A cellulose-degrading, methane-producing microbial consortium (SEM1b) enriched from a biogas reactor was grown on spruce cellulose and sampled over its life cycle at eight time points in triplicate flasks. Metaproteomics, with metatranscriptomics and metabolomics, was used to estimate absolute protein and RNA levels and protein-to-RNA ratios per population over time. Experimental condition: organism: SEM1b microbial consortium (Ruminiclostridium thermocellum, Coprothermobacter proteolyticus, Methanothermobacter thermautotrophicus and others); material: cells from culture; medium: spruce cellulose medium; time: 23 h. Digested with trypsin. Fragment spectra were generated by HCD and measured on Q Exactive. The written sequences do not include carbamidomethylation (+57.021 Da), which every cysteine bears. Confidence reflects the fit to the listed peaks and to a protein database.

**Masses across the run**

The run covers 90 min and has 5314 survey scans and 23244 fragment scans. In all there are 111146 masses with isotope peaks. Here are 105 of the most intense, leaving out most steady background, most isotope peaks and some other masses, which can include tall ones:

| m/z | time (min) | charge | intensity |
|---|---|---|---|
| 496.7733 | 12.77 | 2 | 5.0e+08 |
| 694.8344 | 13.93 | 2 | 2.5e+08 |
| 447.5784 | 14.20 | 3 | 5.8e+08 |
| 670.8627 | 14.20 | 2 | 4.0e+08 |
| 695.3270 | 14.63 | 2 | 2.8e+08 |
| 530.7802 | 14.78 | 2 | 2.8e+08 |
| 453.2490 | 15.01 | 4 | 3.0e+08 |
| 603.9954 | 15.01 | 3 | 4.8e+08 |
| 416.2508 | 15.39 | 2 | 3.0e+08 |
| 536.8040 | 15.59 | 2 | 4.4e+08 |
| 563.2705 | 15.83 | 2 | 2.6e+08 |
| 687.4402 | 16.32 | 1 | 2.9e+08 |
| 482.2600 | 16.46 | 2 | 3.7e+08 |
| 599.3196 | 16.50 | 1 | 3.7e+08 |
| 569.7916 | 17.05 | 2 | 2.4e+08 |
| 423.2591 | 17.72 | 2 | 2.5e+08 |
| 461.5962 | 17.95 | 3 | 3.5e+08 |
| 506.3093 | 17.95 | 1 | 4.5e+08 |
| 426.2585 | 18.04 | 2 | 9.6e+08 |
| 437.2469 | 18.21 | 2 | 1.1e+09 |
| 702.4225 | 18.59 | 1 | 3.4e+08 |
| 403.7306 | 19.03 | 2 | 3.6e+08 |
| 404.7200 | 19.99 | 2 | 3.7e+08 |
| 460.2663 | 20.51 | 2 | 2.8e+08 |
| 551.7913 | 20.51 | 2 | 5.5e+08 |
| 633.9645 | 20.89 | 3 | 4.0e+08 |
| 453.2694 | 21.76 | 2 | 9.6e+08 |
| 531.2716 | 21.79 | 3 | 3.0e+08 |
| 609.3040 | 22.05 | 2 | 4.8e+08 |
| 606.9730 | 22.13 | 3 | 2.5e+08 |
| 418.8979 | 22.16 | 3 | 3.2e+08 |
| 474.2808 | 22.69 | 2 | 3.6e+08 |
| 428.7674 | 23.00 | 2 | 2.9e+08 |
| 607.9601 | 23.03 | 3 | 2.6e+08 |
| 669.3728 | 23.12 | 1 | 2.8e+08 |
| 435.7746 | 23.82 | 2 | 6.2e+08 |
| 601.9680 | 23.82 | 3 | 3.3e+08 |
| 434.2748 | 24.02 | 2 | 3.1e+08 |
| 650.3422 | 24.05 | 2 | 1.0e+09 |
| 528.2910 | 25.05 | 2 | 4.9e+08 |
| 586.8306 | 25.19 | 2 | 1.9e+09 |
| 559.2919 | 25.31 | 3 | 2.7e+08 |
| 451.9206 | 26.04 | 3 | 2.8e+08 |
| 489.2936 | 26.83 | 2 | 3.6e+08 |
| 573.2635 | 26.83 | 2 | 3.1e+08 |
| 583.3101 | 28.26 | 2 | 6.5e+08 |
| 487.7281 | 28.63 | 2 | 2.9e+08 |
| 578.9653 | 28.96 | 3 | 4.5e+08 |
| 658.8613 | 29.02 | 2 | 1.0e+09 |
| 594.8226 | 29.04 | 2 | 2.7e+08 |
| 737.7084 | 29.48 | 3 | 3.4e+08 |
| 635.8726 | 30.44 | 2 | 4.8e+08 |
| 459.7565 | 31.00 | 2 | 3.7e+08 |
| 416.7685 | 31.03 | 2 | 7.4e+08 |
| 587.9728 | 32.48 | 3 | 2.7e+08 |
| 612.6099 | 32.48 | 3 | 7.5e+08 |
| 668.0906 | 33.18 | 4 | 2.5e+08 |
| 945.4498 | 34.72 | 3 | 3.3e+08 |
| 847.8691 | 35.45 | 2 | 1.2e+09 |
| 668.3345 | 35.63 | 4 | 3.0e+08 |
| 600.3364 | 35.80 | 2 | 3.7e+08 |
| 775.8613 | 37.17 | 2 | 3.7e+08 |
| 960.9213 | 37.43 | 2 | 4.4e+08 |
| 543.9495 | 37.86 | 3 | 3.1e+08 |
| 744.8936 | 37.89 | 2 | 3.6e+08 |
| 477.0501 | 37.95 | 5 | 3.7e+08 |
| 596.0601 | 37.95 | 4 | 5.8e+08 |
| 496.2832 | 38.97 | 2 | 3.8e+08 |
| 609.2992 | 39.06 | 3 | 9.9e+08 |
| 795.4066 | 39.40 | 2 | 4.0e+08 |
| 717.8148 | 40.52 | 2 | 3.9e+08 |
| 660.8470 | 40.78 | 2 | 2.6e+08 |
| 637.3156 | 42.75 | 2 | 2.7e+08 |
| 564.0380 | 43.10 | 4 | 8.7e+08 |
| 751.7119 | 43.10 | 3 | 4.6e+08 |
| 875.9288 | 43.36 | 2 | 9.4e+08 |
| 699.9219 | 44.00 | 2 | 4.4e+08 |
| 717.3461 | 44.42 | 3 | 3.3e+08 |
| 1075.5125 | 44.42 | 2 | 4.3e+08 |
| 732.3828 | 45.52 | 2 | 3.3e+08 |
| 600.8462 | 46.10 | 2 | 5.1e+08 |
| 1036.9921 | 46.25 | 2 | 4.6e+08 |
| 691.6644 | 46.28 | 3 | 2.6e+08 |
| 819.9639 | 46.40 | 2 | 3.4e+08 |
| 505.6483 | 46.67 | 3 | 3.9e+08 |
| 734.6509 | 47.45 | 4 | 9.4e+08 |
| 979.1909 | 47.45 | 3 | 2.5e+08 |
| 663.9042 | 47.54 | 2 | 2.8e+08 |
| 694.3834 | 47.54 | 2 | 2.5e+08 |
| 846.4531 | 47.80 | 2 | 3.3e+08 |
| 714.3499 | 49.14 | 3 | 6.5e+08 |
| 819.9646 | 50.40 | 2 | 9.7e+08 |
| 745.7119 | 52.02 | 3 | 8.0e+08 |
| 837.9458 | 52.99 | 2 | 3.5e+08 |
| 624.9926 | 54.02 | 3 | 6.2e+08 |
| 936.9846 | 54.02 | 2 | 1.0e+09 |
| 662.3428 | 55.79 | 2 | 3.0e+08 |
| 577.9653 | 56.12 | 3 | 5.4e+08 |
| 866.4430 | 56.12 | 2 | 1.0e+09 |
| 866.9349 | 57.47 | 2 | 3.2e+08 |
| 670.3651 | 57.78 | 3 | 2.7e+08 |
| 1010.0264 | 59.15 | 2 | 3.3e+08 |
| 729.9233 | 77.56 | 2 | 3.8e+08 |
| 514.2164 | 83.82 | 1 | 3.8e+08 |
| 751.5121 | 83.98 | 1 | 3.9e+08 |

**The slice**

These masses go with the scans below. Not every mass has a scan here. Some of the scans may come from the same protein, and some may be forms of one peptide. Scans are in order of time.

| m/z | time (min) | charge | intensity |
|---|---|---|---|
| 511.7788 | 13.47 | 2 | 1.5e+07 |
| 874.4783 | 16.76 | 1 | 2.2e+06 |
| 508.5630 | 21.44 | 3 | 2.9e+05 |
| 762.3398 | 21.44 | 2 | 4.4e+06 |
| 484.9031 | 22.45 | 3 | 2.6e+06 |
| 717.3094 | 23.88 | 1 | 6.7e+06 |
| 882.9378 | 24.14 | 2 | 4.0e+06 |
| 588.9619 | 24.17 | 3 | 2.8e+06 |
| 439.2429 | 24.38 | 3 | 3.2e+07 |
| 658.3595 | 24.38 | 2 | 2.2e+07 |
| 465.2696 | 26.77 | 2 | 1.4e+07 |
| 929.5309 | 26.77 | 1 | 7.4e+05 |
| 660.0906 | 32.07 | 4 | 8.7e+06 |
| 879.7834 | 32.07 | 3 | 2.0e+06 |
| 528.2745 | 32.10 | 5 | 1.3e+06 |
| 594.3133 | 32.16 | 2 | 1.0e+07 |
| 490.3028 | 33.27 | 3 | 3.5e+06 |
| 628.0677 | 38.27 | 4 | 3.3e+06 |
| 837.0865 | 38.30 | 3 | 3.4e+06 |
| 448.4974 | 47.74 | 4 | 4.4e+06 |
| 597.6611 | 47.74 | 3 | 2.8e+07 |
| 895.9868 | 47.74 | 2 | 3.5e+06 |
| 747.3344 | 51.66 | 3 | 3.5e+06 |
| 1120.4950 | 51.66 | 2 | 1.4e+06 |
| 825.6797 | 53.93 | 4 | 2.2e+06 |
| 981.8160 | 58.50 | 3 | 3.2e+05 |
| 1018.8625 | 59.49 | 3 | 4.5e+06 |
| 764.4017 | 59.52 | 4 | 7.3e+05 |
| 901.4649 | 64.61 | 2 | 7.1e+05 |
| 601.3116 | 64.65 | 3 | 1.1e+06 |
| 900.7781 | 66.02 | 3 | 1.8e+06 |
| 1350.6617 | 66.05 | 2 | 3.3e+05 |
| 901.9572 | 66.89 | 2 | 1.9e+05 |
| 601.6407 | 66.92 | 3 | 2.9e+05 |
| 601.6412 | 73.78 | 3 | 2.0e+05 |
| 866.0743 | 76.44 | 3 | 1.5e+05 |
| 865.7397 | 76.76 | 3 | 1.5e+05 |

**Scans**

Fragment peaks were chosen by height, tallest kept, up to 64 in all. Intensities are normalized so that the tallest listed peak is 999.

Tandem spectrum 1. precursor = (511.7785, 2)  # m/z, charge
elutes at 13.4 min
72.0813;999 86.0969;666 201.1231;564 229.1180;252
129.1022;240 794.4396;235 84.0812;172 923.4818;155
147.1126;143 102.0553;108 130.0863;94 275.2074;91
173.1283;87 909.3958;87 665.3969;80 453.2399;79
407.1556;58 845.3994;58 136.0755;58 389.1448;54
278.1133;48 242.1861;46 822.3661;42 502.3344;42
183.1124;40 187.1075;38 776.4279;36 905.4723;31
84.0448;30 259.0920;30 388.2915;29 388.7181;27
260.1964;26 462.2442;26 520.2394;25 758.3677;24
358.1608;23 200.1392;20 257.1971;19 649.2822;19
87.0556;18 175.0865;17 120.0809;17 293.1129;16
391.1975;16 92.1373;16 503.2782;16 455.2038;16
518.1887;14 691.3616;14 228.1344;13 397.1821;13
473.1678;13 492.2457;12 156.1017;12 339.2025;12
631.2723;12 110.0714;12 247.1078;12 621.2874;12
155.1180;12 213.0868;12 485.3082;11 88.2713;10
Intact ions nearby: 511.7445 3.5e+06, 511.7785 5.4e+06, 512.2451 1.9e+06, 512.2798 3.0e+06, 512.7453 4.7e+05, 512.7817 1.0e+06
Possible peptides:
#1 VEEYNLKK - confident, 98%
What each peak is:
V immonium 72.0813
E-H2O immonium 84.0448
K-NH3 immonium 84.0812
L/I immonium 86.0969
N immonium 87.0556
E immonium 102.0553
y1-H2O 129.1022
y1-NH3 130.0863
Y immonium 136.0755
y1 147.1126
internal-NL-CO 200.1392
a2 201.1231
internal-NL 228.1344
b2 229.1180
internal-LK 242.1861
y2-H2O 257.1971
internal-EE 259.0920
y2 275.2074
internal-YN 278.1133
internal-EY 293.1129
b3 358.1608
y3 388.2915
y6-H2O²⁺ 388.7181
internal-EYN-H2O 389.1448
internal-YNL 391.1975
internal-EYN 407.1556
y7-H2O²⁺ 453.2399
y7²⁺ 462.2442
y4-NH3 485.3082
y4 502.3344
internal-EYNL 520.2394
y5 665.3969
y6-H2O 776.4279
y6 794.4396
y7-H2O 905.4723
y7 923.4818

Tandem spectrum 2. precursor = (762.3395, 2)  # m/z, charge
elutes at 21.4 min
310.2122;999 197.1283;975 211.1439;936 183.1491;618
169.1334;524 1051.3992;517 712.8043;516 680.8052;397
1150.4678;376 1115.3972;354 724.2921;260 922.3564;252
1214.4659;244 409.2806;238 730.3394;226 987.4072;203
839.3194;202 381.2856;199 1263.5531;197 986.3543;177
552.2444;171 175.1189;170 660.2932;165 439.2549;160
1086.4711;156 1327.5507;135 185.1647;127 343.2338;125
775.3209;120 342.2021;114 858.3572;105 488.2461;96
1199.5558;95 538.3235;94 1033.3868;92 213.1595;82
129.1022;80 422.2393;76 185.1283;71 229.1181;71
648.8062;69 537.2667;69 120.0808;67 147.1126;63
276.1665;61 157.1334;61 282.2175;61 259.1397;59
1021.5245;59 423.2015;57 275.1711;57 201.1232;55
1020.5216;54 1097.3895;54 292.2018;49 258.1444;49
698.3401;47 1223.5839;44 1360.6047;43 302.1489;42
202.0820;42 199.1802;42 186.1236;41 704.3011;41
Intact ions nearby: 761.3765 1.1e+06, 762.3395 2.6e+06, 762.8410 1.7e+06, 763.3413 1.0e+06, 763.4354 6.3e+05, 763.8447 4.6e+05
Possible peptides:
#1 VPLVEM[Oxidation]DGDEM[Oxidation]TR - confident, 99%
What each peak is:
a2 169.1334
y1 175.1189
internal-PL-CO 183.1491
internal-LV-CO 185.1647
b2 197.1283
internal-VE-CO 201.1232
internal-PL 211.1439
internal-LV 213.1595
internal-VE 229.1181
y2-NH3 259.1397
y2 276.1665
a3 282.2175
b3-H2O 292.2018
b3 310.2122
internal-LVE 342.2021
a4 381.2856
b4 409.2806
y3 423.2015
internal-PLVE 439.2549
y4-CH4SO 488.2461
b5 538.3235
y4 552.2444
y6-CH4SO 660.2932
y12-CH4SO²⁺ 680.8052
y12²⁺ 712.8043
y6 724.2921
p-CH4SO²⁺ 730.3394
y7-CH4SO 775.3209
y7 839.3194
y8-CH4SO 922.3564
y8 986.3543
y9-CH4SO 1051.3992
y9-H2O 1097.3895
y9 1115.3972
y10-CH4SO 1150.4678
y10 1214.4659
y11-CH4SO 1263.5531
y11 1327.5507
y12-CH4SO 1360.6047

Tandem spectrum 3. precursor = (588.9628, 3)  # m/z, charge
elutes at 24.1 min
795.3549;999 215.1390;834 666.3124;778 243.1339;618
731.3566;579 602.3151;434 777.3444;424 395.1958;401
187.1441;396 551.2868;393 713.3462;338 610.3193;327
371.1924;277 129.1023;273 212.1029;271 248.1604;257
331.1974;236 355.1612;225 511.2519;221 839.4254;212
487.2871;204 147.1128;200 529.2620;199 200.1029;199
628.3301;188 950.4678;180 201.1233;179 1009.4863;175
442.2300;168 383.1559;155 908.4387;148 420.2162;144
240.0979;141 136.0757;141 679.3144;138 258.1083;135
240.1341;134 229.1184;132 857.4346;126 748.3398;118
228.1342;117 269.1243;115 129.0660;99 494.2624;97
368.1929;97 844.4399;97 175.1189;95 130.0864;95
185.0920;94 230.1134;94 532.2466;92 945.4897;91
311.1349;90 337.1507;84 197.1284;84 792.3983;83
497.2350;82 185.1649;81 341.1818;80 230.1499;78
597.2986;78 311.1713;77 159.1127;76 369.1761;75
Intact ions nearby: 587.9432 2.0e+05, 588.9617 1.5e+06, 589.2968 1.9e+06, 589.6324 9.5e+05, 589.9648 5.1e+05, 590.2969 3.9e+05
Possible peptides:
#1 LEQASVQTIEN[Deamidated]GVM[Oxidation]TK - confident, 99%
What each peak is:
y1-H2O 129.1023
y1-NH3 130.0864
y1 147.1128
internal-QA 200.1029
internal-QT-H2O 212.1029
a2 215.1390
internal-VQ 228.1342
internal-QT 230.1134
y2-H2O 230.1499
internal-EQ-H2O 240.0979
b2 243.1339
y2 248.1604
internal-EQ 258.1083
y3-CH4SO 331.1974
b3 371.1924
y3 395.1958
b4 442.2300
y5-CH4SO 487.2871
y4 494.2624
b5-H2O 511.2519
b5 529.2620
y5 551.2868
y6-CH4SO 602.3151
b6-H2O 610.3193
b6 628.3301
y6 666.3124
y7-CH4SO 731.3566
y7-H2O 777.3444
y7 795.3549
b8-H2O 839.4254
y8-CH4SO 844.4399
b8 857.4346
y8 908.4387
y9-CH4SO 945.4897
y9 1009.4863

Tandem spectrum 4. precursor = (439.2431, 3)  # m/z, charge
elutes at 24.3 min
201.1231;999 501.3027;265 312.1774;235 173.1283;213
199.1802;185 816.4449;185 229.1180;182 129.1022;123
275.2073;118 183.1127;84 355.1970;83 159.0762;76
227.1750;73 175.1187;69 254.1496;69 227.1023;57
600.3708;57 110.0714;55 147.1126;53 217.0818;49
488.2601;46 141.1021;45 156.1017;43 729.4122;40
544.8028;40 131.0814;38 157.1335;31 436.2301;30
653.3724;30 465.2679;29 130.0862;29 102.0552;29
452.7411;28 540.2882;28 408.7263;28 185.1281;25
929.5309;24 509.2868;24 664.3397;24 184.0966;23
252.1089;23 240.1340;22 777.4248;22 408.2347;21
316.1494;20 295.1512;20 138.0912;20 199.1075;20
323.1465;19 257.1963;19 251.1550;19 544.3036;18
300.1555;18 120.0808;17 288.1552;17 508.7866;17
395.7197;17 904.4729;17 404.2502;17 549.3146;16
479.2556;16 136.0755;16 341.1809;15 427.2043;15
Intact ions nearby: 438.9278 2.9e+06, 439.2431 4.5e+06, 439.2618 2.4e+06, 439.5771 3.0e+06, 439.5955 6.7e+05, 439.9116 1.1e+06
Possible peptides:
#1 DLASLSEVPEKK - confident, 99%
What each peak is:
E immonium 102.0552
y1-H2O 129.1022
y1-NH3 130.0862
internal-AS-CO 131.0814
y1 147.1126
internal-LA-CO 157.1335
internal-AS 159.0762
internal-LA 185.1281
internal-PE-CO 199.1075
a2 201.1231
internal-SE 217.0818
internal-PE 227.1023
b2 229.1180
y4²⁺ 251.1550
y2-H2O 257.1963
y2 275.2073
internal-SLS 288.1552
b3 300.1555
internal-SEV 316.1494
internal-PEK 355.1970
y3 404.2502
y7²⁺ 408.7263
y8²⁺ 465.2679
y4 501.3027
y9²⁺ 508.7866
y10²⁺ 544.3036
y5 600.3708
y6 729.4122
y7 816.4449
y8 929.5309

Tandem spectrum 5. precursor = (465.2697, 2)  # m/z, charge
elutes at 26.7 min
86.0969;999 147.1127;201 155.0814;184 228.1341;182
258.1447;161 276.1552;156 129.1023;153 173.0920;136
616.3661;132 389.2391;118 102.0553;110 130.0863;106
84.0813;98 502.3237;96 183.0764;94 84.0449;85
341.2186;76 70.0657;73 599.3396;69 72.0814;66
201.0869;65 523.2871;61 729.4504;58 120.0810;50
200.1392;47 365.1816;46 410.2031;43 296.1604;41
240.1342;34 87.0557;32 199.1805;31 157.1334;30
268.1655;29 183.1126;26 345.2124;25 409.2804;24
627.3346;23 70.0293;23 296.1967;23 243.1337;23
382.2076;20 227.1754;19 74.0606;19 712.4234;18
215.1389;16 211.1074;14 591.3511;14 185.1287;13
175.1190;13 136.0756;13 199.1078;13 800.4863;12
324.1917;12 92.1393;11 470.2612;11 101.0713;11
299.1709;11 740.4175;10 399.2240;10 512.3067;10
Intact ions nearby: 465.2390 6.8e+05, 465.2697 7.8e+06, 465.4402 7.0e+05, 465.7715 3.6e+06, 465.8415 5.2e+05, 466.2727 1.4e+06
Possible peptides:
#1 EALNIIEK - confident, 99%
What each peak is:
E-H2O immonium 84.0449
K-NH3 immonium 84.0813
L/I immonium 86.0969
N immonium 87.0557
a1 102.0553
y1-H2O 129.1023
y1-NH3 130.0863
y1 147.1127
internal-AL-CO 157.1334
a2 173.0920
b2-H2O 183.0764
internal-AL 185.1287
internal-II-CO 199.1805
internal-LN-CO 200.1392
b2 201.0869
internal-IE-CO 215.1389
internal-II 227.1754
internal-LN 228.1341
internal-IE 243.1337
y2-H2O 258.1447
y2 276.1552
b3-H2O 296.1604
internal-ALN 299.1709
internal-LNI 341.2186
y3 389.2391
b4-H2O 410.2031
internal-NIIE 470.2612
y4 502.3237
b5-H2O 523.2871
y5-NH3 599.3396
y5 616.3661
y6-NH3 712.4234
y6 729.4504
y7 800.4863

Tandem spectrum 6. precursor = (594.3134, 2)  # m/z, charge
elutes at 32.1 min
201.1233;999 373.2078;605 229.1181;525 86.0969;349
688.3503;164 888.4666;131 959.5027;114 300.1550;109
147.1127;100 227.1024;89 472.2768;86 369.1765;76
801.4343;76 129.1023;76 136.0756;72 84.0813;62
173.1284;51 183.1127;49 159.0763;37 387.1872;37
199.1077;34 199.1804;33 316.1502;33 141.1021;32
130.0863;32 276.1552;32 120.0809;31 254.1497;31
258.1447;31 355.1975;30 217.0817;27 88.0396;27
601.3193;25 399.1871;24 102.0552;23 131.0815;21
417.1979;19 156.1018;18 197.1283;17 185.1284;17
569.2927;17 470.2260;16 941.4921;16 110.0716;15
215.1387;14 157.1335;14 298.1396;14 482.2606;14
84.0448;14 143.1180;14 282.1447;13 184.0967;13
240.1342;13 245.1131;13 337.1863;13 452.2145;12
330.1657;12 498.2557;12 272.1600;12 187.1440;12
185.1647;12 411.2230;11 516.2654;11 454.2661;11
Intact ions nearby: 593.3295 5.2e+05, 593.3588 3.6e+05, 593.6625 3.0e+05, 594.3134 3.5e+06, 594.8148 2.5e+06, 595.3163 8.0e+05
Relative to scan 4, the neutral mass is about 128.10 Da lighter. The peaks in common include that scan's b2, b3 and y1. Moved by the same mass: that scan's y3 to 276.1552 (y2 here), y4 to 373.2078 (y3 here), y5 to 472.2768 (y4 here), y6 to 601.3193 (y5 here), y7 to 688.3503 (y6 here).
Possible peptides:
#1 DLASLSEVPEK - confident, 99%
What each peak is:
E-H2O immonium 84.0448
K-NH3 immonium 84.0813
L/I immonium 86.0969
a1 88.0396
E immonium 102.0552
y1-H2O 129.1023
y1-NH3 130.0863
internal-AS-CO 131.0815
y1 147.1127
internal-LA-CO 157.1335
internal-AS 159.0763
internal-LA 185.1284
internal-VP 197.1283
internal-PE-CO 199.1077
a2 201.1233
internal-SE 217.0817
internal-PE 227.1024
b2 229.1181
y2-H2O 258.1447
a3 272.1600
y2 276.1552
b3-H2O 282.1447
internal-SEV-H2O 298.1396
b3 300.1550
internal-SEV 316.1502
internal-LSE 330.1657
y3-H2O 355.1975
b4-H2O 369.1765
y3 373.2078
b4 387.1872
internal-SLSE 417.1979
y4-H2O 454.2661
y4 472.2768
b5-H2O 482.2606
b6-H2O 569.2927
y5 601.3193
y6 688.3503
y7 801.4343
y8 888.4666
y9-H2O 941.4921
y9 959.5027

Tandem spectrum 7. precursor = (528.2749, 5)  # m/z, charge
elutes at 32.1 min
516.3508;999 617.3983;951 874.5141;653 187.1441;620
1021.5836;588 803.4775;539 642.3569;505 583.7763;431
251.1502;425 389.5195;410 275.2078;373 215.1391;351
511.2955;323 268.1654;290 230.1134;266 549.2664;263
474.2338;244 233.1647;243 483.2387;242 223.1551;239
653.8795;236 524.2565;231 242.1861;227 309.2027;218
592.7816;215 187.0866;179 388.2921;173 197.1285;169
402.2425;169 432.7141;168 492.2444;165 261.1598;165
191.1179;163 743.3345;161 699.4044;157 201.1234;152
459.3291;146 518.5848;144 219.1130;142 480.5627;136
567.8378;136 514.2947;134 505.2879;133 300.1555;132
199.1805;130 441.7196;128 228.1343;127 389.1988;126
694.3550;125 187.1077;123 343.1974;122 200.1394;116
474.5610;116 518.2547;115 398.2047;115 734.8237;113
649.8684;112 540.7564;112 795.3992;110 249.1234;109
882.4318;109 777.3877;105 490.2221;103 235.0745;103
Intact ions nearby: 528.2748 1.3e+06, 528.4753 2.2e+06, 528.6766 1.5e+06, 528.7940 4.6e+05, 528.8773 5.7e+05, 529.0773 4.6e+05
Possible peptides:
#1 HLKGEETSTNSM[Oxidation]ATIFAWTGALKK - confident, 99%
What each peak is:
internal-TI-CO 187.1441
internal-FA-CO 191.1179
internal-TI-H2O 197.1285
internal-TI 215.1391
internal-FA 219.1130
a2 223.1551
internal-TGA 230.1134
internal-IF-CO 233.1647
internal-SM[Oxidation] 235.0745
internal-LK 242.1861
b2 251.1502
internal-IF 261.1598
y2 275.2078
y6²⁺ 309.2027
internal-TGAL 343.1974
y3 388.2921
b7-H2O²⁺ 389.1988
b7²⁺ 398.2047
y7²⁺ 402.2425
b8-H2O²⁺ 432.7141
b8²⁺ 441.7196
y4 459.3291
b9-H2O²⁺ 483.2387
b9²⁺ 492.2444
y9²⁺ 511.2955
y5 516.3508
b10-NH3²⁺ 540.7564
b10²⁺ 549.2664
y10²⁺ 567.8378
b11-H2O²⁺ 583.7763
b11²⁺ 592.7816
y6 617.3983
y12²⁺ 653.8795
b6 694.3550
b14-H2O²⁺ 743.3345
b7-H2O 777.3877
b7 795.3992
y7 803.4775
y8 874.5141
b8 882.4318
y9 1021.5836

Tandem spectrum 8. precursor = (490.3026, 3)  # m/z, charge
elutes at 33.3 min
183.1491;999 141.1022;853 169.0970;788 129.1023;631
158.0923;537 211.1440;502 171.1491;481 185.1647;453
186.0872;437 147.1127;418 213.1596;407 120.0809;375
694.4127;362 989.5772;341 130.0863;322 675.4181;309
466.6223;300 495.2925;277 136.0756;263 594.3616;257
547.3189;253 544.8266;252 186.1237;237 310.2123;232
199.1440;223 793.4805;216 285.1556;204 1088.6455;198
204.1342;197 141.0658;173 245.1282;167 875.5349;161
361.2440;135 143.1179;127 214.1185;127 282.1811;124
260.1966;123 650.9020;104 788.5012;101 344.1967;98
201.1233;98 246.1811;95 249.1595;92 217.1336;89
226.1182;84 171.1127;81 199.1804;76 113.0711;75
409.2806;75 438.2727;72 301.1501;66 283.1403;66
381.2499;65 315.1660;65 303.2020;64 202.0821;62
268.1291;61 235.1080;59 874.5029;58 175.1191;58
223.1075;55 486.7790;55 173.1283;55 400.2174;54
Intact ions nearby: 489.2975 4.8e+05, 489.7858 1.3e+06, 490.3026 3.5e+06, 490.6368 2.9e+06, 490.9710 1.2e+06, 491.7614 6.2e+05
Possible peptides: no peptide assigned

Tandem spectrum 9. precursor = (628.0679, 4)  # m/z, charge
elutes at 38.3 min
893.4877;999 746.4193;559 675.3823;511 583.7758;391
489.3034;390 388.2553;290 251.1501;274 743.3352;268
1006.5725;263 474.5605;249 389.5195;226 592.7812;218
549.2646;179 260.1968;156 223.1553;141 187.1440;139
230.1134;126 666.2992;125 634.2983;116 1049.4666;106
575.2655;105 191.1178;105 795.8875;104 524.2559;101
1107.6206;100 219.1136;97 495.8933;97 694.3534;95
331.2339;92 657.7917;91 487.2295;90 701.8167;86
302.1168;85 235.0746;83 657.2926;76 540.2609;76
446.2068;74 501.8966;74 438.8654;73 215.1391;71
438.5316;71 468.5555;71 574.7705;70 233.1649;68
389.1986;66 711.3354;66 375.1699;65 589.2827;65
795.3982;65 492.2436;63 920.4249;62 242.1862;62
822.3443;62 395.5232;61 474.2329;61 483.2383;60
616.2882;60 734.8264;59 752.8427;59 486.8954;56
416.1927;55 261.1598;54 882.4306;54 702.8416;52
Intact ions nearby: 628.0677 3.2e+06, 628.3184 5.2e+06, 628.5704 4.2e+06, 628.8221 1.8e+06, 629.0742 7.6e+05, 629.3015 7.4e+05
Relative to scan 7, the neutral mass is about 128.10 Da lighter. Shared peaks include that scan's b2, b6, b7, b8, b9²⁺, b10²⁺ and b11²⁺. Shifted by that mass: scan 7's y3 to 260.1968 (y2 here), y4 to 331.2339 (y3 here), y5 to 388.2553 (y4 here), y6 to 489.3034 (y5 here), y7 to 675.3823 (y6 here).
Possible peptides:
#1 HLKGEETSTNSM[Oxidation]ATIFAWTGALK - confident, 99%
What each peak is:
internal-TI-CO 187.1440
internal-FA-CO 191.1178
internal-TI 215.1391
internal-FA 219.1136
a2 223.1553
internal-TGA 230.1134
internal-IF-CO 233.1649
internal-SM[Oxidation] 235.0746
y2-H2O 242.1862
b2 251.1501
y2 260.1968
internal-IF 261.1598
y3 331.2339
y4 388.2553
b7-H2O²⁺ 389.1986
b11³⁺ 395.5232
internal-AWTG 416.1927
b9-H2O²⁺ 483.2383
y5 489.3034
b9²⁺ 492.2436
b14³⁺ 501.8966
b10-H2O²⁺ 540.2609
b10²⁺ 549.2646
b11-H2O²⁺ 583.7758
b11²⁺ 592.7812
b12-H2O²⁺ 657.2926
b12-NH3²⁺ 657.7917
b12²⁺ 666.2992
y6 675.3823
b6 694.3534
b13²⁺ 701.8167
b14-H2O²⁺ 743.3352
y7 746.4193
b7 795.3982
b8 882.4306
y8 893.4877
y9 1006.5725
y10 1107.6206

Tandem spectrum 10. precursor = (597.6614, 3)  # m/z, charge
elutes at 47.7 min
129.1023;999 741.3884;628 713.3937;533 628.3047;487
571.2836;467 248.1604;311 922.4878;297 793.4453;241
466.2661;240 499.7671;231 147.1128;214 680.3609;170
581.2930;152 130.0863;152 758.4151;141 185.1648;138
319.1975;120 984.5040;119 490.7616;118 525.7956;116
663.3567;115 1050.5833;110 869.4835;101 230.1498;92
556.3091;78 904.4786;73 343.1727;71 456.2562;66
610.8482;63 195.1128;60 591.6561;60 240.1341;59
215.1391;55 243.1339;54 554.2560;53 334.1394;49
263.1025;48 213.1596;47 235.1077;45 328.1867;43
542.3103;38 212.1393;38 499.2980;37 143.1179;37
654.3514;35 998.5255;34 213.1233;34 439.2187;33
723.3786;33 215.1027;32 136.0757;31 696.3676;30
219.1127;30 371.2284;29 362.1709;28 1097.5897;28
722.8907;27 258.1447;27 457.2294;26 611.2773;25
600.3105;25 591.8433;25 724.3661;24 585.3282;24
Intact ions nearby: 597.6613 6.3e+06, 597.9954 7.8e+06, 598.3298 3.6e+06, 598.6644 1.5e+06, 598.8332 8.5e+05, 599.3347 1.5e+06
Possible peptides:
#1 RGELDGIKELVDFATK - confident, 99%
What each peak is:
y1-H2O 129.1023
y1-NH3 130.0863
y1 147.1128
internal-LV-CO 185.1648
internal-LV 213.1596
internal-VD 215.1027
internal-EL-CO 215.1391
internal-FA 219.1127
y2-H2O 230.1498
internal-DF-CO 235.1077
internal-KE-H2O 240.1341
internal-EL 243.1339
y2 248.1604
internal-KE 258.1447
internal-DF 263.1025
y3 319.1975
internal-LVD 328.1867
internal-DFA 334.1394
b3 343.1727
internal-VDF 362.1709
internal-IKE 371.2284
b4 456.2562
internal-ELVD 457.2294
y4 466.2661
b9-H2O²⁺ 490.7616
b9²⁺ 499.7671
y9²⁺ 525.7956
b5-NH3 554.2560
b10²⁺ 556.3091
b5 571.2836
y5 581.2930
p-H2O³⁺ 591.6561
a6 600.3105
y11²⁺ 610.8482
b6-NH3 611.2773
b6 628.3047
b12-H2O²⁺ 654.3514
b12²⁺ 663.3567
y6 680.3609
a7 713.3937
b7-H2O 723.3786
b7-NH3 724.3661
b7 741.3884
y7 793.4453
b8 869.4835
y8-H2O 904.4786
y8 922.4878
b9 998.5255
y9 1050.5833

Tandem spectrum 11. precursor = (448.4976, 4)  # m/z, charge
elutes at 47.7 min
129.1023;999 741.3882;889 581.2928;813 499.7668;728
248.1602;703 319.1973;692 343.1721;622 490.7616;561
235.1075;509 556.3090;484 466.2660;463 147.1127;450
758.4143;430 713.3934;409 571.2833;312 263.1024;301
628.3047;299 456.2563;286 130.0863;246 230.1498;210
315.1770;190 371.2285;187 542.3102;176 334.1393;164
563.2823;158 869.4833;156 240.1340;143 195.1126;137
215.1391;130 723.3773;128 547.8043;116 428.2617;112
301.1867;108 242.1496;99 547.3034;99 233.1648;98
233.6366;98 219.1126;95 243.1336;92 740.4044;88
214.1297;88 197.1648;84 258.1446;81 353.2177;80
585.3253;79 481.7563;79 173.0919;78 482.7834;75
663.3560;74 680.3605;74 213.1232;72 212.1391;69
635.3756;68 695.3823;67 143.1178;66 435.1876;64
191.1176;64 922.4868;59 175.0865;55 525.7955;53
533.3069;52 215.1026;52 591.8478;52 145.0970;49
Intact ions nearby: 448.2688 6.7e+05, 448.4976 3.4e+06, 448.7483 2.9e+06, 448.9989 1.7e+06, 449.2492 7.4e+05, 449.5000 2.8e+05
Same neutral mass as scan 10, in a different charge state and at about the same time. Recurring here: that scan's y1, y2, y3, y4, y5, y6, y8 and y9²⁺.
Possible peptides:
#1 RGELDGIKELVDFATK - confident, 99%
What each peak is:
y1-H2O 129.1023
y1-NH3 130.0863
internal-AT-CO 145.0970
y1 147.1127
internal-AT 173.0919
internal-FA-CO 191.1176
b2 214.1297
internal-VD 215.1026
internal-EL-CO 215.1391
internal-FA 219.1126
y2-H2O 230.1498
y4²⁺ 233.6366
internal-DF-CO 235.1075
internal-KE-H2O 240.1340
internal-EL 243.1336
y2 248.1602
internal-KE 258.1446
internal-DF 263.1024
y3-H2O 301.1867
a3 315.1770
y3 319.1973
internal-DFA 334.1393
b3 343.1721
internal-IKE-H2O 353.2177
internal-IKE 371.2285
a4 428.2617
internal-DFAT 435.1876
b4 456.2563
y4 466.2660
b9-H2O²⁺ 490.7616
b9²⁺ 499.7668
y9²⁺ 525.7955
b10-H2O²⁺ 547.3034
b10-H2O²⁺ M+1 547.8043
b10²⁺ 556.3090
y5-H2O 563.2823
b5 571.2833
y5 581.2928
b6 628.3047
b12²⁺ 663.3560
y6 680.3605
a7 713.3934
b7-H2O 723.3773
b7 741.3882
b8 869.4833
y8 922.4868

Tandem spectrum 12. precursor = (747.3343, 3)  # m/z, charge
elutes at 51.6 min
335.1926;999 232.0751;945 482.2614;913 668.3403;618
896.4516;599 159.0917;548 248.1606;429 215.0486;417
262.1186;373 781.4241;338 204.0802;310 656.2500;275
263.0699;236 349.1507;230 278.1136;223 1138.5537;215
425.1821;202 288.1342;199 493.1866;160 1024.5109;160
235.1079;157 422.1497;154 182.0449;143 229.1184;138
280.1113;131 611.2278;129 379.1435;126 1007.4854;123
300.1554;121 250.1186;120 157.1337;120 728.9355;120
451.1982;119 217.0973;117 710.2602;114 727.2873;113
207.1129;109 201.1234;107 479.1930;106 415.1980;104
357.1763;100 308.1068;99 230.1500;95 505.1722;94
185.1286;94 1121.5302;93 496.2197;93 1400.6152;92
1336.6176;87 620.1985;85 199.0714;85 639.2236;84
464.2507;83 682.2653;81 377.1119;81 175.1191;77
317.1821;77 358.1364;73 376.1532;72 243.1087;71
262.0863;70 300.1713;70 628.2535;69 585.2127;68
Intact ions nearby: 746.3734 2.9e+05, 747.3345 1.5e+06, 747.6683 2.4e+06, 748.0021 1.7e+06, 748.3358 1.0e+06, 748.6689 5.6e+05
Possible peptides:
#1 ACFNYALDM[Oxidation]NQDLWFSTK - confident, 99%
What each peak is:
internal-AL-CO 157.1337
internal-AL 185.1286
internal-LD-CO 201.1234
a2 204.0802
internal-YA-CO 207.1129
internal-LD 229.1184
y2-H2O 230.1500
b2 232.0751
internal-YA 235.1079
internal-NQ 243.1087
y2 248.1606
internal-NY-CO 250.1186
internal-M[Oxidation]N 262.0863
internal-FN 262.1186
internal-DM[Oxidation] 263.0699
internal-NY 278.1136
internal-CF-CO 280.1113
internal-ALD 300.1554
internal-LW 300.1713
internal-CF 308.1068
y3-H2O 317.1821
y3 335.1926
internal-NYA 349.1507
internal-QDL 357.1763
internal-NQD 358.1364
internal-LDM[Oxidation] 376.1532
internal-DM[Oxidation]N 377.1119
b3 379.1435
internal-DLW 415.1980
internal-CFN 422.1497
internal-FNY 425.1821
y4-H2O 464.2507
y4 482.2614
b4 493.1866
internal-FNYA 496.2197
internal-DM[Oxidation]NQ 505.1722
internal-CFNY 585.2127
a5 628.2535
b5-NH3 639.2236
b5 656.2500
y5 668.3403
b6-NH3 710.2602
b6 727.2873
y6 781.4241
y7 896.4516
y8-NH3 1007.4854
y8 1024.5109
y9-NH3 1121.5302
y9 1138.5537
y11-CH4SO 1336.6176
y11 1400.6152

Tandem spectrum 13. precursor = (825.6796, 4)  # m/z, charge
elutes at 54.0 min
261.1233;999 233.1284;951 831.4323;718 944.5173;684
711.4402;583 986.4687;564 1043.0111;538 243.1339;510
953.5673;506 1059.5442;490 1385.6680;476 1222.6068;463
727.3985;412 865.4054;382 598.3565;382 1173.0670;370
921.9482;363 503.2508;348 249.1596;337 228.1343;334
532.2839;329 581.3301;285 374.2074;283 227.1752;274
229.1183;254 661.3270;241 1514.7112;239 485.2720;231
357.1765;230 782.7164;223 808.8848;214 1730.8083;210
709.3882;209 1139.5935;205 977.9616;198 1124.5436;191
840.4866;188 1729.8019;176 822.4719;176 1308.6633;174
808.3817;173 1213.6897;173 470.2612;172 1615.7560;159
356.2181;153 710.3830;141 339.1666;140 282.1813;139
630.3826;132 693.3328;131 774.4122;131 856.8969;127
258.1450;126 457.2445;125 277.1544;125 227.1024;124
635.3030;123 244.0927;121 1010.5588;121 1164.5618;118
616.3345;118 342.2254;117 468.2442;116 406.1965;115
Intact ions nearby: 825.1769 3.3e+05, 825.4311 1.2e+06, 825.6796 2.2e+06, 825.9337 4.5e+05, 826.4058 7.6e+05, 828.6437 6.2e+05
Possible peptides:
#1 LIKENLLEPYIELNTEYYDLGLENRDK at M+2 - confident, 98%
What each peak is:
internal-EP 227.1024
b2 227.1752
internal-NL 228.1343
internal-DL 229.1183
internal-PY-CO 233.1284
internal-LE 243.1339
internal-EN 244.0927
internal-YI-CO 249.1596
internal-KE 258.1450
internal-PY 261.1233
internal-YI 277.1544
internal-ENL-H2O 339.1666
internal-LLE 356.2181
internal-ENL 357.1765
internal-PYI 374.2074
internal-YIE 406.1965
internal-ENLL 470.2612
internal-IKEN 485.2720
internal-LEPY 503.2508
y4 532.2839
b5-NH3 581.3301
b5 598.3565
internal-PYIEL 616.3345
y5 661.3270
y11²⁺ 693.3328
b6 711.4402
y6 774.4122
y13²⁺ 808.3817
y13²⁺ M+1 808.8848
y7 831.4323
y14-NH3²⁺ 856.8969
y14²⁺ 865.4054
y15²⁺ 921.9482
y8 944.5173
b8 953.5673
y16-NH3²⁺ 977.9616
y16²⁺ 986.4687
y17²⁺ 1043.0111
y9 1059.5442
y18²⁺ 1124.5436
y19-NH3²⁺ 1164.5618
y19²⁺ 1173.0670
b10 1213.6897
y10 1222.6068
y11 1385.6680
y12 1514.7112
y13 1615.7560
y14 1729.8019
y14 M+1 1730.8083

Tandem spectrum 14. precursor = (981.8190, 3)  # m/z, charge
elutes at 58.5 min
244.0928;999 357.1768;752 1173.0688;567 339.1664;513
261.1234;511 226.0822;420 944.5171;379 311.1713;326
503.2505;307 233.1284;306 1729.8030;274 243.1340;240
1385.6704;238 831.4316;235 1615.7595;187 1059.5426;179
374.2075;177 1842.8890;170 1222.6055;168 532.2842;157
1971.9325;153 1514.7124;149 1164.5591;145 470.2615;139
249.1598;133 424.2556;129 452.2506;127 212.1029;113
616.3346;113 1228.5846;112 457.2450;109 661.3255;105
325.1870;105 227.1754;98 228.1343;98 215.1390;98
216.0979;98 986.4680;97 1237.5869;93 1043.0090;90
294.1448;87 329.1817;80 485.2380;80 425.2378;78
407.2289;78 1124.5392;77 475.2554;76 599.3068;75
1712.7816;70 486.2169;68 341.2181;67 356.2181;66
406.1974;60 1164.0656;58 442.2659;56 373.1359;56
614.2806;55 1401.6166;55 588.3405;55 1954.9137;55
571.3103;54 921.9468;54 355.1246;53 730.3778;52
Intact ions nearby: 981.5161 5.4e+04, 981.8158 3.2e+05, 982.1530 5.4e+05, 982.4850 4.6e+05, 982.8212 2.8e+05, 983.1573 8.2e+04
Possible peptides:
#1 ENLLEPYIELNTEYYDLGLENRDK - confident, 99%
What each peak is:
internal-LE-CO 215.1390
a2 216.0979
b2-H2O 226.0822
internal-LL 227.1754
internal-NL 228.1343
internal-PY-CO 233.1284
internal-LE 243.1340
b2 244.0928
internal-PY 261.1234
a3 329.1817
b3-H2O 339.1664
internal-NLL 341.2181
internal-LLE 356.2181
b3 357.1768
internal-PYI 374.2075
internal-YIE 406.1974
a4 442.2659
b4-H2O 452.2506
b4 470.2615
internal-LEPY 503.2505
y4 532.2842
a5 571.3103
b5 599.3068
internal-PYIEL 616.3346
y5 661.3255
internal-PYIELN 730.3778
y7 831.4316
y15²⁺ 921.9468
y8 944.5171
y16²⁺ 986.4680
y17²⁺ 1043.0090
y9 1059.5426
y18²⁺ 1124.5392
y19-H2O²⁺ 1164.0656
y19-NH3²⁺ 1164.5591
y19²⁺ 1173.0688
y10 1222.6055
y20-H2O²⁺ 1228.5846
y20²⁺ 1237.5869
y11 1385.6704
y12 1514.7124
y13 1615.7595
y14-NH3 1712.7816
y14 1729.8030
y15 1842.8890
y16-NH3 1954.9137
y16 1971.9325

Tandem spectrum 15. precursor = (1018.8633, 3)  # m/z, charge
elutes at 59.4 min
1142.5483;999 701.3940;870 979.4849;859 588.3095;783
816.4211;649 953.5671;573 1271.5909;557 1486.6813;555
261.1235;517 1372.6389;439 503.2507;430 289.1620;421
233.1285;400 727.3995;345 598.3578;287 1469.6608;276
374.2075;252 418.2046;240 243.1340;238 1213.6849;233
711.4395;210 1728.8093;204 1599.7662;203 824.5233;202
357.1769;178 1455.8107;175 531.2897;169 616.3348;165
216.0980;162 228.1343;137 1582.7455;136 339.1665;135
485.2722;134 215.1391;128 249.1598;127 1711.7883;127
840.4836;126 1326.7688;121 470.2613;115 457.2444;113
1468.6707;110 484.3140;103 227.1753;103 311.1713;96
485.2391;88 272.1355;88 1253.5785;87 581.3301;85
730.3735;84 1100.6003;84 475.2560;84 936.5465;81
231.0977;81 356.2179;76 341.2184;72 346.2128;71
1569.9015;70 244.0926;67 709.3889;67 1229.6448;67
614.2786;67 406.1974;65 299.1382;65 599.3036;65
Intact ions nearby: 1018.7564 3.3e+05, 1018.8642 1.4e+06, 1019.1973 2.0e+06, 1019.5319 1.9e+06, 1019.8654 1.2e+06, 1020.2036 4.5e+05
Possible peptides:
#1 LIKENLLEPYIELNTEYYDLGLENR - confident, 99%
What each peak is:
internal-LE-CO 215.1391
internal-NT 216.0980
b2 227.1753
internal-NL 228.1343
internal-TE 231.0977
internal-PY-CO 233.1285
internal-LE 243.1340
internal-EN 244.0926
internal-PY 261.1235
y2-NH3 272.1355
y2 289.1620
internal-ENL-H2O 339.1665
internal-NLL 341.2184
internal-LLE 356.2179
internal-ENL 357.1769
internal-PYI 374.2075
internal-YIE 406.1974
y3 418.2046
internal-ENLL 470.2613
b4 484.3140
internal-IKEN 485.2722
internal-LEPY 503.2507
y4 531.2897
b5-NH3 581.3301
y5 588.3095
b5 598.3578
internal-PYIEL 616.3348
y6 701.3940
b6 711.4395
internal-PYIELN 730.3735
y7 816.4211
b7 824.5233
b8-NH3 936.5465
b8 953.5671
y8 979.4849
y9 1142.5483
b10 1213.6849
y10-H2O 1253.5785
y10 1271.5909
b11 1326.7688
y11 1372.6389
b12 1455.8107
y12-H2O 1468.6707
y12-NH3 1469.6608
y12 1486.6813
y13-NH3 1582.7455
y13 1599.7662
y14-NH3 1711.7883
y14 1728.8093

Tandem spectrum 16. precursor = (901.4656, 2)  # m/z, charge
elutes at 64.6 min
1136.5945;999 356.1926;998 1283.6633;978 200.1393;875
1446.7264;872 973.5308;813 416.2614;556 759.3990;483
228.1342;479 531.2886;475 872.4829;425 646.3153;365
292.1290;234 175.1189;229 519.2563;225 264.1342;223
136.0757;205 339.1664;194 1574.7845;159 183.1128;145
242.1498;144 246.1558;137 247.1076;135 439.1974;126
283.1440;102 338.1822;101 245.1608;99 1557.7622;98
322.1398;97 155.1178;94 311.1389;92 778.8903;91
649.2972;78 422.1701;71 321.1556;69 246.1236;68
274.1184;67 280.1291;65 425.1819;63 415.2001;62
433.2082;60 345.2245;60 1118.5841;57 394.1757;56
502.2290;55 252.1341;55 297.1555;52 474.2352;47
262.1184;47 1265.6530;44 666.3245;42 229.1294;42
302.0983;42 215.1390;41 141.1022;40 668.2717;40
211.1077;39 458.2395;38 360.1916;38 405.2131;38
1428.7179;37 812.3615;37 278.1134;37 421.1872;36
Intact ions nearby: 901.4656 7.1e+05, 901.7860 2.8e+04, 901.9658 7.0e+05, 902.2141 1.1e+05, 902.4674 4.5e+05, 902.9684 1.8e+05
Possible peptides:
#1 NLQYFYTLIDDAVAR - confident, 99%
What each peak is:
Y immonium 136.0757
y1 175.1189
a2 200.1393
b2-NH3 211.1077
internal-TL 215.1390
b2 228.1342
y2-NH3 229.1294
internal-LQ 242.1498
y2 246.1558
internal-QY-CO 264.1342
internal-YF-CO 283.1440
internal-QY 292.1290
internal-DDA 302.0983
internal-YF 311.1389
b3-H2O 338.1822
b3-NH3 339.1664
y3 345.2245
b3 356.1926
internal-LQY 405.2131
y4 416.2614
internal-QYF 439.1974
b4-NH3 502.2290
b4 519.2563
y5 531.2886
y6 646.3153
b5-NH3 649.2972
b5 666.3245
y7 759.3990
y13-H2O²⁺ 778.8903
b6-NH3 812.3615
y8 872.4829
y9 973.5308
y10-H2O 1118.5841
y10 1136.5945
y11-H2O 1265.6530
y11 1283.6633
y12-H2O 1428.7179
y12 1446.7264
y13-NH3 1557.7622
y13 1574.7845

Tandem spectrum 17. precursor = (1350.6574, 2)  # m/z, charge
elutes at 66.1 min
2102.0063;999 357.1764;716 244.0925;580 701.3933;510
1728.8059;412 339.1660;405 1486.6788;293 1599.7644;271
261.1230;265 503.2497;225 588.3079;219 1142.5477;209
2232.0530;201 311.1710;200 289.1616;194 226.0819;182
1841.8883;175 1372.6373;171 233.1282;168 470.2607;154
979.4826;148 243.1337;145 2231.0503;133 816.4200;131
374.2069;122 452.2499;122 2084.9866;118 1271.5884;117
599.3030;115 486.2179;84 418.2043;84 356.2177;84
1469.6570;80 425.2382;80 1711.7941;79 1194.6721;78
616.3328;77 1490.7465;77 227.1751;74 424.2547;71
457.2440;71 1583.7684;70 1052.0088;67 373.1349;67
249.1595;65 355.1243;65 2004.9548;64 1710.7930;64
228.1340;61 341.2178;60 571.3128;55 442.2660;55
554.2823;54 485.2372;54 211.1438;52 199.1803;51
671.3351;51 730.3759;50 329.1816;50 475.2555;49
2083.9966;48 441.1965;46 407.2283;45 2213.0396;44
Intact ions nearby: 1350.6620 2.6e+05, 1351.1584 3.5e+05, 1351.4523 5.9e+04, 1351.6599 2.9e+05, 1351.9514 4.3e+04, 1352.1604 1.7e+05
Relative to scan 14, the neutral mass is about 243.13 Da lighter. Recurring here: scan 14's b2, b3, b4 and b5. Moved by the same mass: that scan's y7 to 588.3079 (y5 here), y8 to 701.3933 (y6 here), y9 to 816.4200 (y7 here), y10 to 979.4826 (y8 here), y11 to 1142.5477 (y9 here).
Possible peptides:
#1 ENLLEPYIELNTEYYDLGLENR - confident, 99%
What each peak is:
internal-LL-CO 199.1803
b2-H2O 226.0819
internal-LL 227.1751
internal-NL 228.1340
internal-PY-CO 233.1282
internal-LE 243.1337
b2 244.0925
internal-PY 261.1230
y2 289.1616
a3 329.1816
b3-H2O 339.1660
internal-NLL 341.2178
internal-LLE 356.2177
b3 357.1764
internal-PYI 374.2069
y3 418.2043
a4 442.2660
b4-H2O 452.2499
b4 470.2607
internal-LEPY 503.2497
y5 588.3079
b5 599.3030
internal-PYIEL 616.3328
y6 701.3933
internal-PYIELN 730.3759
y7 816.4200
y8 979.4826
y9 1142.5477
y10 1271.5884
y11 1372.6373
y12-NH3 1469.6570
y12 1486.6788
y13 1599.7644
y14-H2O 1710.7930
y14-NH3 1711.7941
y14 1728.8059
y15 1841.8883
y16 2004.9548
y17-H2O 2083.9966
y17-NH3 2084.9866
y17 2102.0063
y18-H2O 2213.0396
y18 2231.0503
y18 M+1 2232.0530

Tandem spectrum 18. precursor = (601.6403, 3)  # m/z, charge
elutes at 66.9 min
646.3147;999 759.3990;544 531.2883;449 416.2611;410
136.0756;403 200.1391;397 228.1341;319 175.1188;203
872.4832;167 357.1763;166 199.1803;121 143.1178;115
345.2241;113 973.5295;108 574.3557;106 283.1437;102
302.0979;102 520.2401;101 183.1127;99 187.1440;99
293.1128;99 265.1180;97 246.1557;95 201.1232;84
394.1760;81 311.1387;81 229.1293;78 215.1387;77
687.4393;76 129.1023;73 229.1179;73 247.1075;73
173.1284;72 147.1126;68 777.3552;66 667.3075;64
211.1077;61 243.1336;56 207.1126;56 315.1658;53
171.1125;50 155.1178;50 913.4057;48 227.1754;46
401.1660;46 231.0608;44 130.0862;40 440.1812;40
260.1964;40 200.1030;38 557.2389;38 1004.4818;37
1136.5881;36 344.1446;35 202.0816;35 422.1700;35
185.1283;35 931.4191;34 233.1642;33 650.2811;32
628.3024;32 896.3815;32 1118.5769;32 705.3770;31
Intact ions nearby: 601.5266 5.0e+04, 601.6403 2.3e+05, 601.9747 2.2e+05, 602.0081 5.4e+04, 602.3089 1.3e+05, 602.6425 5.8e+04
Against scan 16, the neutral mass is about 0.98 Da heavier. Shared peaks include that scan's y3, y4, y5, y6, y7, y8, y9 and y10. Moved by the same mass: scan 16's b3 to 357.1763, b4 to 520.2401, b5 to 667.3075.
Possible peptides:
#1 NLQ[Deamidated]YFYTLIDDAVAR - fairly confident, 90%
#2 N[Deamidated]LQYFYTLIDDAVAR - doubtful, 5%
The fragments leave the site open.
What each peak is, taking the likeliest candidate:
Y immonium 136.0756
internal-AV-CO 143.1178
internal-AV 171.1125
y1 175.1188
internal-TL-CO 187.1440
internal-LI-CO 199.1803
a2 200.1391
internal-ID-CO 201.1232
b2-NH3 211.1077
internal-TL 215.1387
internal-LI 227.1754
b2 228.1341
internal-ID 229.1179
y2-NH3 229.1293
internal-DD 231.0608
internal-LQ[Deamidated] 243.1336
y2 246.1557
internal-YT-H2O 247.1075
internal-YT 265.1180
internal-YF-CO 283.1437
internal-Q[Deamidated]Y 293.1128
internal-DDA 302.0979
internal-YF 311.1387
internal-IDD 344.1446
y3 345.2241
b3 357.1763
internal-DDAV 401.1660
y4 416.2611
internal-Q[Deamidated]YF 440.1812
b4 520.2401
y5 531.2883
y6-H2O 628.3024
y6 646.3147
b5-NH3 650.2811
b5 667.3075
y7 759.3990
y8 872.4832
b7-H2O 913.4057
b7 931.4191
y9 973.5295
y10-H2O 1118.5769
y10 1136.5881

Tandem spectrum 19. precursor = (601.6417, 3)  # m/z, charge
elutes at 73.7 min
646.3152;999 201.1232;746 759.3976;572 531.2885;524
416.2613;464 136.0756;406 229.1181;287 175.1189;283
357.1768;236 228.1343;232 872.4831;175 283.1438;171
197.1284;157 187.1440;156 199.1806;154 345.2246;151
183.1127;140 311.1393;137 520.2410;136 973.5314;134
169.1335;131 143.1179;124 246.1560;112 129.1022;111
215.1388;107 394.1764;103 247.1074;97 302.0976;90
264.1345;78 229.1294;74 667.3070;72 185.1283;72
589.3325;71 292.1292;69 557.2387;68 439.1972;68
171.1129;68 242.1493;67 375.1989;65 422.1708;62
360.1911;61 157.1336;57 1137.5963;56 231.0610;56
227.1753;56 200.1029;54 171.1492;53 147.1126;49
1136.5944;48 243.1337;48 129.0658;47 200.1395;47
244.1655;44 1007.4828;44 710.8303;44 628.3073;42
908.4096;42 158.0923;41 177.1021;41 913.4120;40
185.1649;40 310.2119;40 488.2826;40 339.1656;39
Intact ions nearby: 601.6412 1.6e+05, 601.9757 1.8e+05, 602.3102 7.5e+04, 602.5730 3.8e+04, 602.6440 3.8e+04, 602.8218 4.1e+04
Same precursor as scan 18, but 7 min later. A modification may sit on another residue here, which would move the fragments between the two sites. Recurring here: that scan's y3, y4, y5, y6, y7, y8, y9 and y10.
Possible peptides:
#1 N[Deamidated]LQYFYTLIDDAVAR - tentative, 55%
#2 NLQ[Deamidated]YFYTLIDDAVAR - tentative, 40%
The fragments leave the site open.
What each peak is, taking the likeliest candidate:
Y immonium 136.0756
internal-AV-CO 143.1179
y1-NH3 158.0923
internal-AV 171.1129
y1 175.1189
internal-TL-CO 187.1440
internal-TL-H2O 197.1284
internal-LI-CO 199.1806
a2 201.1232
internal-TL 215.1388
internal-LI 227.1753
b2 229.1181
y2-NH3 229.1294
internal-DD 231.0610
internal-LQ 242.1493
y2 246.1560
internal-QY-CO 264.1345
internal-YF-CO 283.1438
internal-QY 292.1292
internal-DDA 302.0976
internal-YF 311.1393
b3-H2O 339.1656
y3 345.2246
b3 357.1768
y4 416.2613
internal-QYF 439.1972
b4 520.2410
y5 531.2885
y6-H2O 628.3073
y6 646.3152
b5 667.3070
y7 759.3976
y8 872.4831
b7-H2O 913.4120
y9 973.5314
y10 1136.5944
y10 M+1 1137.5963

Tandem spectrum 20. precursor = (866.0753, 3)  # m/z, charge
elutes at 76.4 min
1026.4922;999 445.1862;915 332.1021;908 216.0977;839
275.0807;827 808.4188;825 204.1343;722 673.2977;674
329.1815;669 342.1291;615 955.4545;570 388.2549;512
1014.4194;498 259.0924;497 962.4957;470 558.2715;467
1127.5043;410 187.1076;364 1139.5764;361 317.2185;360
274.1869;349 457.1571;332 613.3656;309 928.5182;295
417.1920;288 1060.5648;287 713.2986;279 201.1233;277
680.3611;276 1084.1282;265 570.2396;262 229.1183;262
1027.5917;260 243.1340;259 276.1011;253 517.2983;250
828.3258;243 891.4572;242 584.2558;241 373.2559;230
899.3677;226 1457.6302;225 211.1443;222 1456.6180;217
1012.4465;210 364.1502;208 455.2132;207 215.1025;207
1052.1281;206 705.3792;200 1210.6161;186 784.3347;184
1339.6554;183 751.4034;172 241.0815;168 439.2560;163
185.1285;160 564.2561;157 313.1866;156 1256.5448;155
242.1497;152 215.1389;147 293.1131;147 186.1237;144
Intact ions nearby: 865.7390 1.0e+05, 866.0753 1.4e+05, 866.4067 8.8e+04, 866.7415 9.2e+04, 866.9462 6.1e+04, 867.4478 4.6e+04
Possible peptides:
#1 NCGIIDPEDIEEAIAM[Oxidation]GAYEALGK at M+1 - confident, 99%
What each peak is:
internal-AI 185.1285
y2-H2O 186.1237
y2-NH3 187.1076
internal-ID-CO 201.1233
y2 204.1343
internal-IE-CO 215.1389
internal-ID 229.1183
internal-EE-H2O 241.0815
internal-ALG 242.1497
internal-IE 243.1340
internal-EE 259.0924
b2 275.0807
internal-AM[Oxidation]G 276.1011
internal-YE 293.1131
y3 317.2185
b3 332.1021
internal-DPE 342.1291
internal-AYE 364.1502
y4 388.2549
a4 417.1920
internal-IIDP 439.2560
b4 445.1862
internal-IDPE 455.2132
internal-DPED 457.1571
y5 517.2983
b5 558.2715
internal-PEDIE 584.2558
b6 673.2977
y6 680.3611
internal-PEDIEE 713.2986
y7 751.4034
y8 808.4188
y9-CH4SO 891.4572
y9 955.4545
y10-CH4SO 962.4957
b9 1014.4194
y10 1026.4922
b10 1127.5043
y11 1139.5764
y12 1210.6161
b11 1256.5448
y13 1339.6554
b13 1456.6180
b13 M+1 1457.6302

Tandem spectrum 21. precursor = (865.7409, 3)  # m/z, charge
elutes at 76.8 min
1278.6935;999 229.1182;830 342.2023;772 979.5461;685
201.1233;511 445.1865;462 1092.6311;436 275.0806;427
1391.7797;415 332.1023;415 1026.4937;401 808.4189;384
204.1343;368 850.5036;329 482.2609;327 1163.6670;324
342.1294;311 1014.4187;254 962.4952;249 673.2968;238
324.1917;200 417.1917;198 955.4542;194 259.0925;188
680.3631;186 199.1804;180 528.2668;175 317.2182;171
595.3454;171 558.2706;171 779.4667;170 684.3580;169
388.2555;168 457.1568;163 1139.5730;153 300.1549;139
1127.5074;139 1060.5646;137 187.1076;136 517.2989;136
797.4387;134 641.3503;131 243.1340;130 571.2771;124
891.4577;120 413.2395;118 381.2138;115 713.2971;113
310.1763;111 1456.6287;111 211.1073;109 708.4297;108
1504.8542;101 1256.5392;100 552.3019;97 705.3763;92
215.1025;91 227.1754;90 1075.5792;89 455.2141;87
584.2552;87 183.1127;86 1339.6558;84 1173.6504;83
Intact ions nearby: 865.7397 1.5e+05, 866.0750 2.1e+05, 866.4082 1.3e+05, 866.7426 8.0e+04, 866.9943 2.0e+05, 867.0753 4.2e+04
Possible peptides:
#1 NCGIIDPEDIEEAIAM[Oxidation]GAYEALGK - confident, 99%
What each peak is:
y2-NH3 187.1076
y2 204.1343
b2 275.0806
y3 317.2182
b3 332.1023
internal-DPE 342.1294
internal-IID 342.2023
y4 388.2555
a4 417.1917
b4 445.1865
internal-IDPE 455.2141
internal-DPED 457.1568
y5 517.2989
b5 558.2706
internal-PEDIE 584.2552
b6 673.2968
y6 680.3631
internal-PEDIEE 713.2971
y8 808.4189
y9-CH4SO 891.4577
y9 955.4542
y10-CH4SO 962.4952
b9 1014.4187
y10 1026.4937
y11-CH4SO 1075.5792
b10 1127.5074
y11 1139.5730
b11 1256.5392
y13 1339.6558
b13 1456.6287

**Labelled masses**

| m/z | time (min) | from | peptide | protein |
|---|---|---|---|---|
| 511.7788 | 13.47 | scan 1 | VEEYNLKK | Isocitrate dehydrogenase [NADP] (A3DC45) |
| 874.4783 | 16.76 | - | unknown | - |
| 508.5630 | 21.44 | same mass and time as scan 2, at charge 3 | VPLVEM[Oxidation]DGDEM[Oxidation]TR | Isocitrate dehydrogenase [NADP] (A3DC45) |
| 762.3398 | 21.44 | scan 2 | VPLVEM[Oxidation]DGDEM[Oxidation]TR | Isocitrate dehydrogenase [NADP] (A3DC45) |
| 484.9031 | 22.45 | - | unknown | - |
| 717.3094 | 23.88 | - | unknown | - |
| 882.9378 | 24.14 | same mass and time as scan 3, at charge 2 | LEQASVQTIEN[Deamidated]GVM[Oxidation]TK | Isocitrate dehydrogenase [NADP] (A3DC45) |
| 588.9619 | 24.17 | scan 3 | LEQASVQTIEN[Deamidated]GVM[Oxidation]TK | Isocitrate dehydrogenase [NADP] (A3DC45) |
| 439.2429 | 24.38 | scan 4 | DLASLSEVPEKK | Isocitrate dehydrogenase [NADP] (A3DC45) |
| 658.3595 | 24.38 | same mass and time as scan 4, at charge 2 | DLASLSEVPEKK | Isocitrate dehydrogenase [NADP] (A3DC45) |
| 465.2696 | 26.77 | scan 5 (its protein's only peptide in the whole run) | EALNIIEK | cbiD (rests on one peptide) |
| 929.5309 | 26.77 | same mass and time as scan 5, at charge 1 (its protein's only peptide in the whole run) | EALNIIEK | cbiD (rests on one peptide) |
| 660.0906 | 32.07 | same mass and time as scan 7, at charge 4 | HLKGEETSTNSM[Oxidation]ATIFAWTGALKK | Isocitrate dehydrogenase [NADP] (A3DC45) |
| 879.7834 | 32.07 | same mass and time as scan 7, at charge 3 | HLKGEETSTNSM[Oxidation]ATIFAWTGALKK | Isocitrate dehydrogenase [NADP] (A3DC45) |
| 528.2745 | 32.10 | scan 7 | HLKGEETSTNSM[Oxidation]ATIFAWTGALKK | Isocitrate dehydrogenase [NADP] (A3DC45) |
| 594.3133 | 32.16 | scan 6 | DLASLSEVPEK | Isocitrate dehydrogenase [NADP] (A3DC45) |
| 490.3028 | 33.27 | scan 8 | unknown | - |
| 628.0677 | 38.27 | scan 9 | HLKGEETSTNSM[Oxidation]ATIFAWTGALK | Isocitrate dehydrogenase [NADP] (A3DC45) |
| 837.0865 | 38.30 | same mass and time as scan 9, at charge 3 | HLKGEETSTNSM[Oxidation]ATIFAWTGALK | Isocitrate dehydrogenase [NADP] (A3DC45) |
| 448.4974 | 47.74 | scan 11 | RGELDGIKELVDFATK | Isocitrate dehydrogenase [NADP] (A3DC45) |
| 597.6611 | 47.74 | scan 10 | RGELDGIKELVDFATK | Isocitrate dehydrogenase [NADP] (A3DC45) |
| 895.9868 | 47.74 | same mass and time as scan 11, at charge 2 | RGELDGIKELVDFATK | Isocitrate dehydrogenase [NADP] (A3DC45) |
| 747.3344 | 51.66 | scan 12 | ACFNYALDM[Oxidation]NQDLWFSTK | Isocitrate dehydrogenase [NADP] (A3DC45) |
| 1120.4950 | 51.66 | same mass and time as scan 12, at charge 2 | ACFNYALDM[Oxidation]NQDLWFSTK | Isocitrate dehydrogenase [NADP] (A3DC45) |
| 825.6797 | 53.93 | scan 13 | LIKENLLEPYIELNTEYYDLGLENRDK at M+2 | Isocitrate dehydrogenase [NADP] (A3DC45) |
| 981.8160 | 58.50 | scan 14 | ENLLEPYIELNTEYYDLGLENRDK | Isocitrate dehydrogenase [NADP] (A3DC45) |
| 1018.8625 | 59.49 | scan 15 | LIKENLLEPYIELNTEYYDLGLENR | Isocitrate dehydrogenase [NADP] (A3DC45) |
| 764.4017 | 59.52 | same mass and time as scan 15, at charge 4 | LIKENLLEPYIELNTEYYDLGLENR | Isocitrate dehydrogenase [NADP] (A3DC45) |
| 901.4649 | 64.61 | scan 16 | NLQYFYTLIDDAVAR | Isocitrate dehydrogenase [NADP] (A3DC45) |
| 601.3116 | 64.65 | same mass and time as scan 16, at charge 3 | NLQYFYTLIDDAVAR | Isocitrate dehydrogenase [NADP] (A3DC45) |
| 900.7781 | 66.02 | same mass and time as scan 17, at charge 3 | ENLLEPYIELNTEYYDLGLENR | Isocitrate dehydrogenase [NADP] (A3DC45) |
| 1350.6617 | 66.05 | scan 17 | ENLLEPYIELNTEYYDLGLENR | Isocitrate dehydrogenase [NADP] (A3DC45) |
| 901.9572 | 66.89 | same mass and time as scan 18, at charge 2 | NLQ[Deamidated]YFYTLIDDAVAR (site uncertain) | Isocitrate dehydrogenase [NADP] (A3DC45) |
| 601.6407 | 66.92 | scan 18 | NLQ[Deamidated]YFYTLIDDAVAR (site uncertain) | Isocitrate dehydrogenase [NADP] (A3DC45) |
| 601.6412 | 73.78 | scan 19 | N[Deamidated]LQYFYTLIDDAVAR (site uncertain) | Isocitrate dehydrogenase [NADP] (A3DC45) |
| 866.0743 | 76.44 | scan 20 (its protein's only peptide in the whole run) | NCGIIDPEDIEEAIAM[Oxidation]GAYEALGK at M+1 | nuoF (rests on one peptide) |
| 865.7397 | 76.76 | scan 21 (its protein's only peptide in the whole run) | NCGIIDPEDIEEAIAM[Oxidation]GAYEALGK | nuoF (rests on one peptide) |

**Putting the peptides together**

- Scans 1, 2, 3, 4, 6, 7, 9, 10, 11, 12, 13, 14, 15, 16, 17, 18 and 19: 14 peptides of Isocitrate dehydrogenase [NADP] (Cthe_0285, A3DC45, Acetivibrio thermocellus). These scans cover residues 8-20, 25-51, 83-90, 193-210, 241-255 and 316-383 of its 402 residues.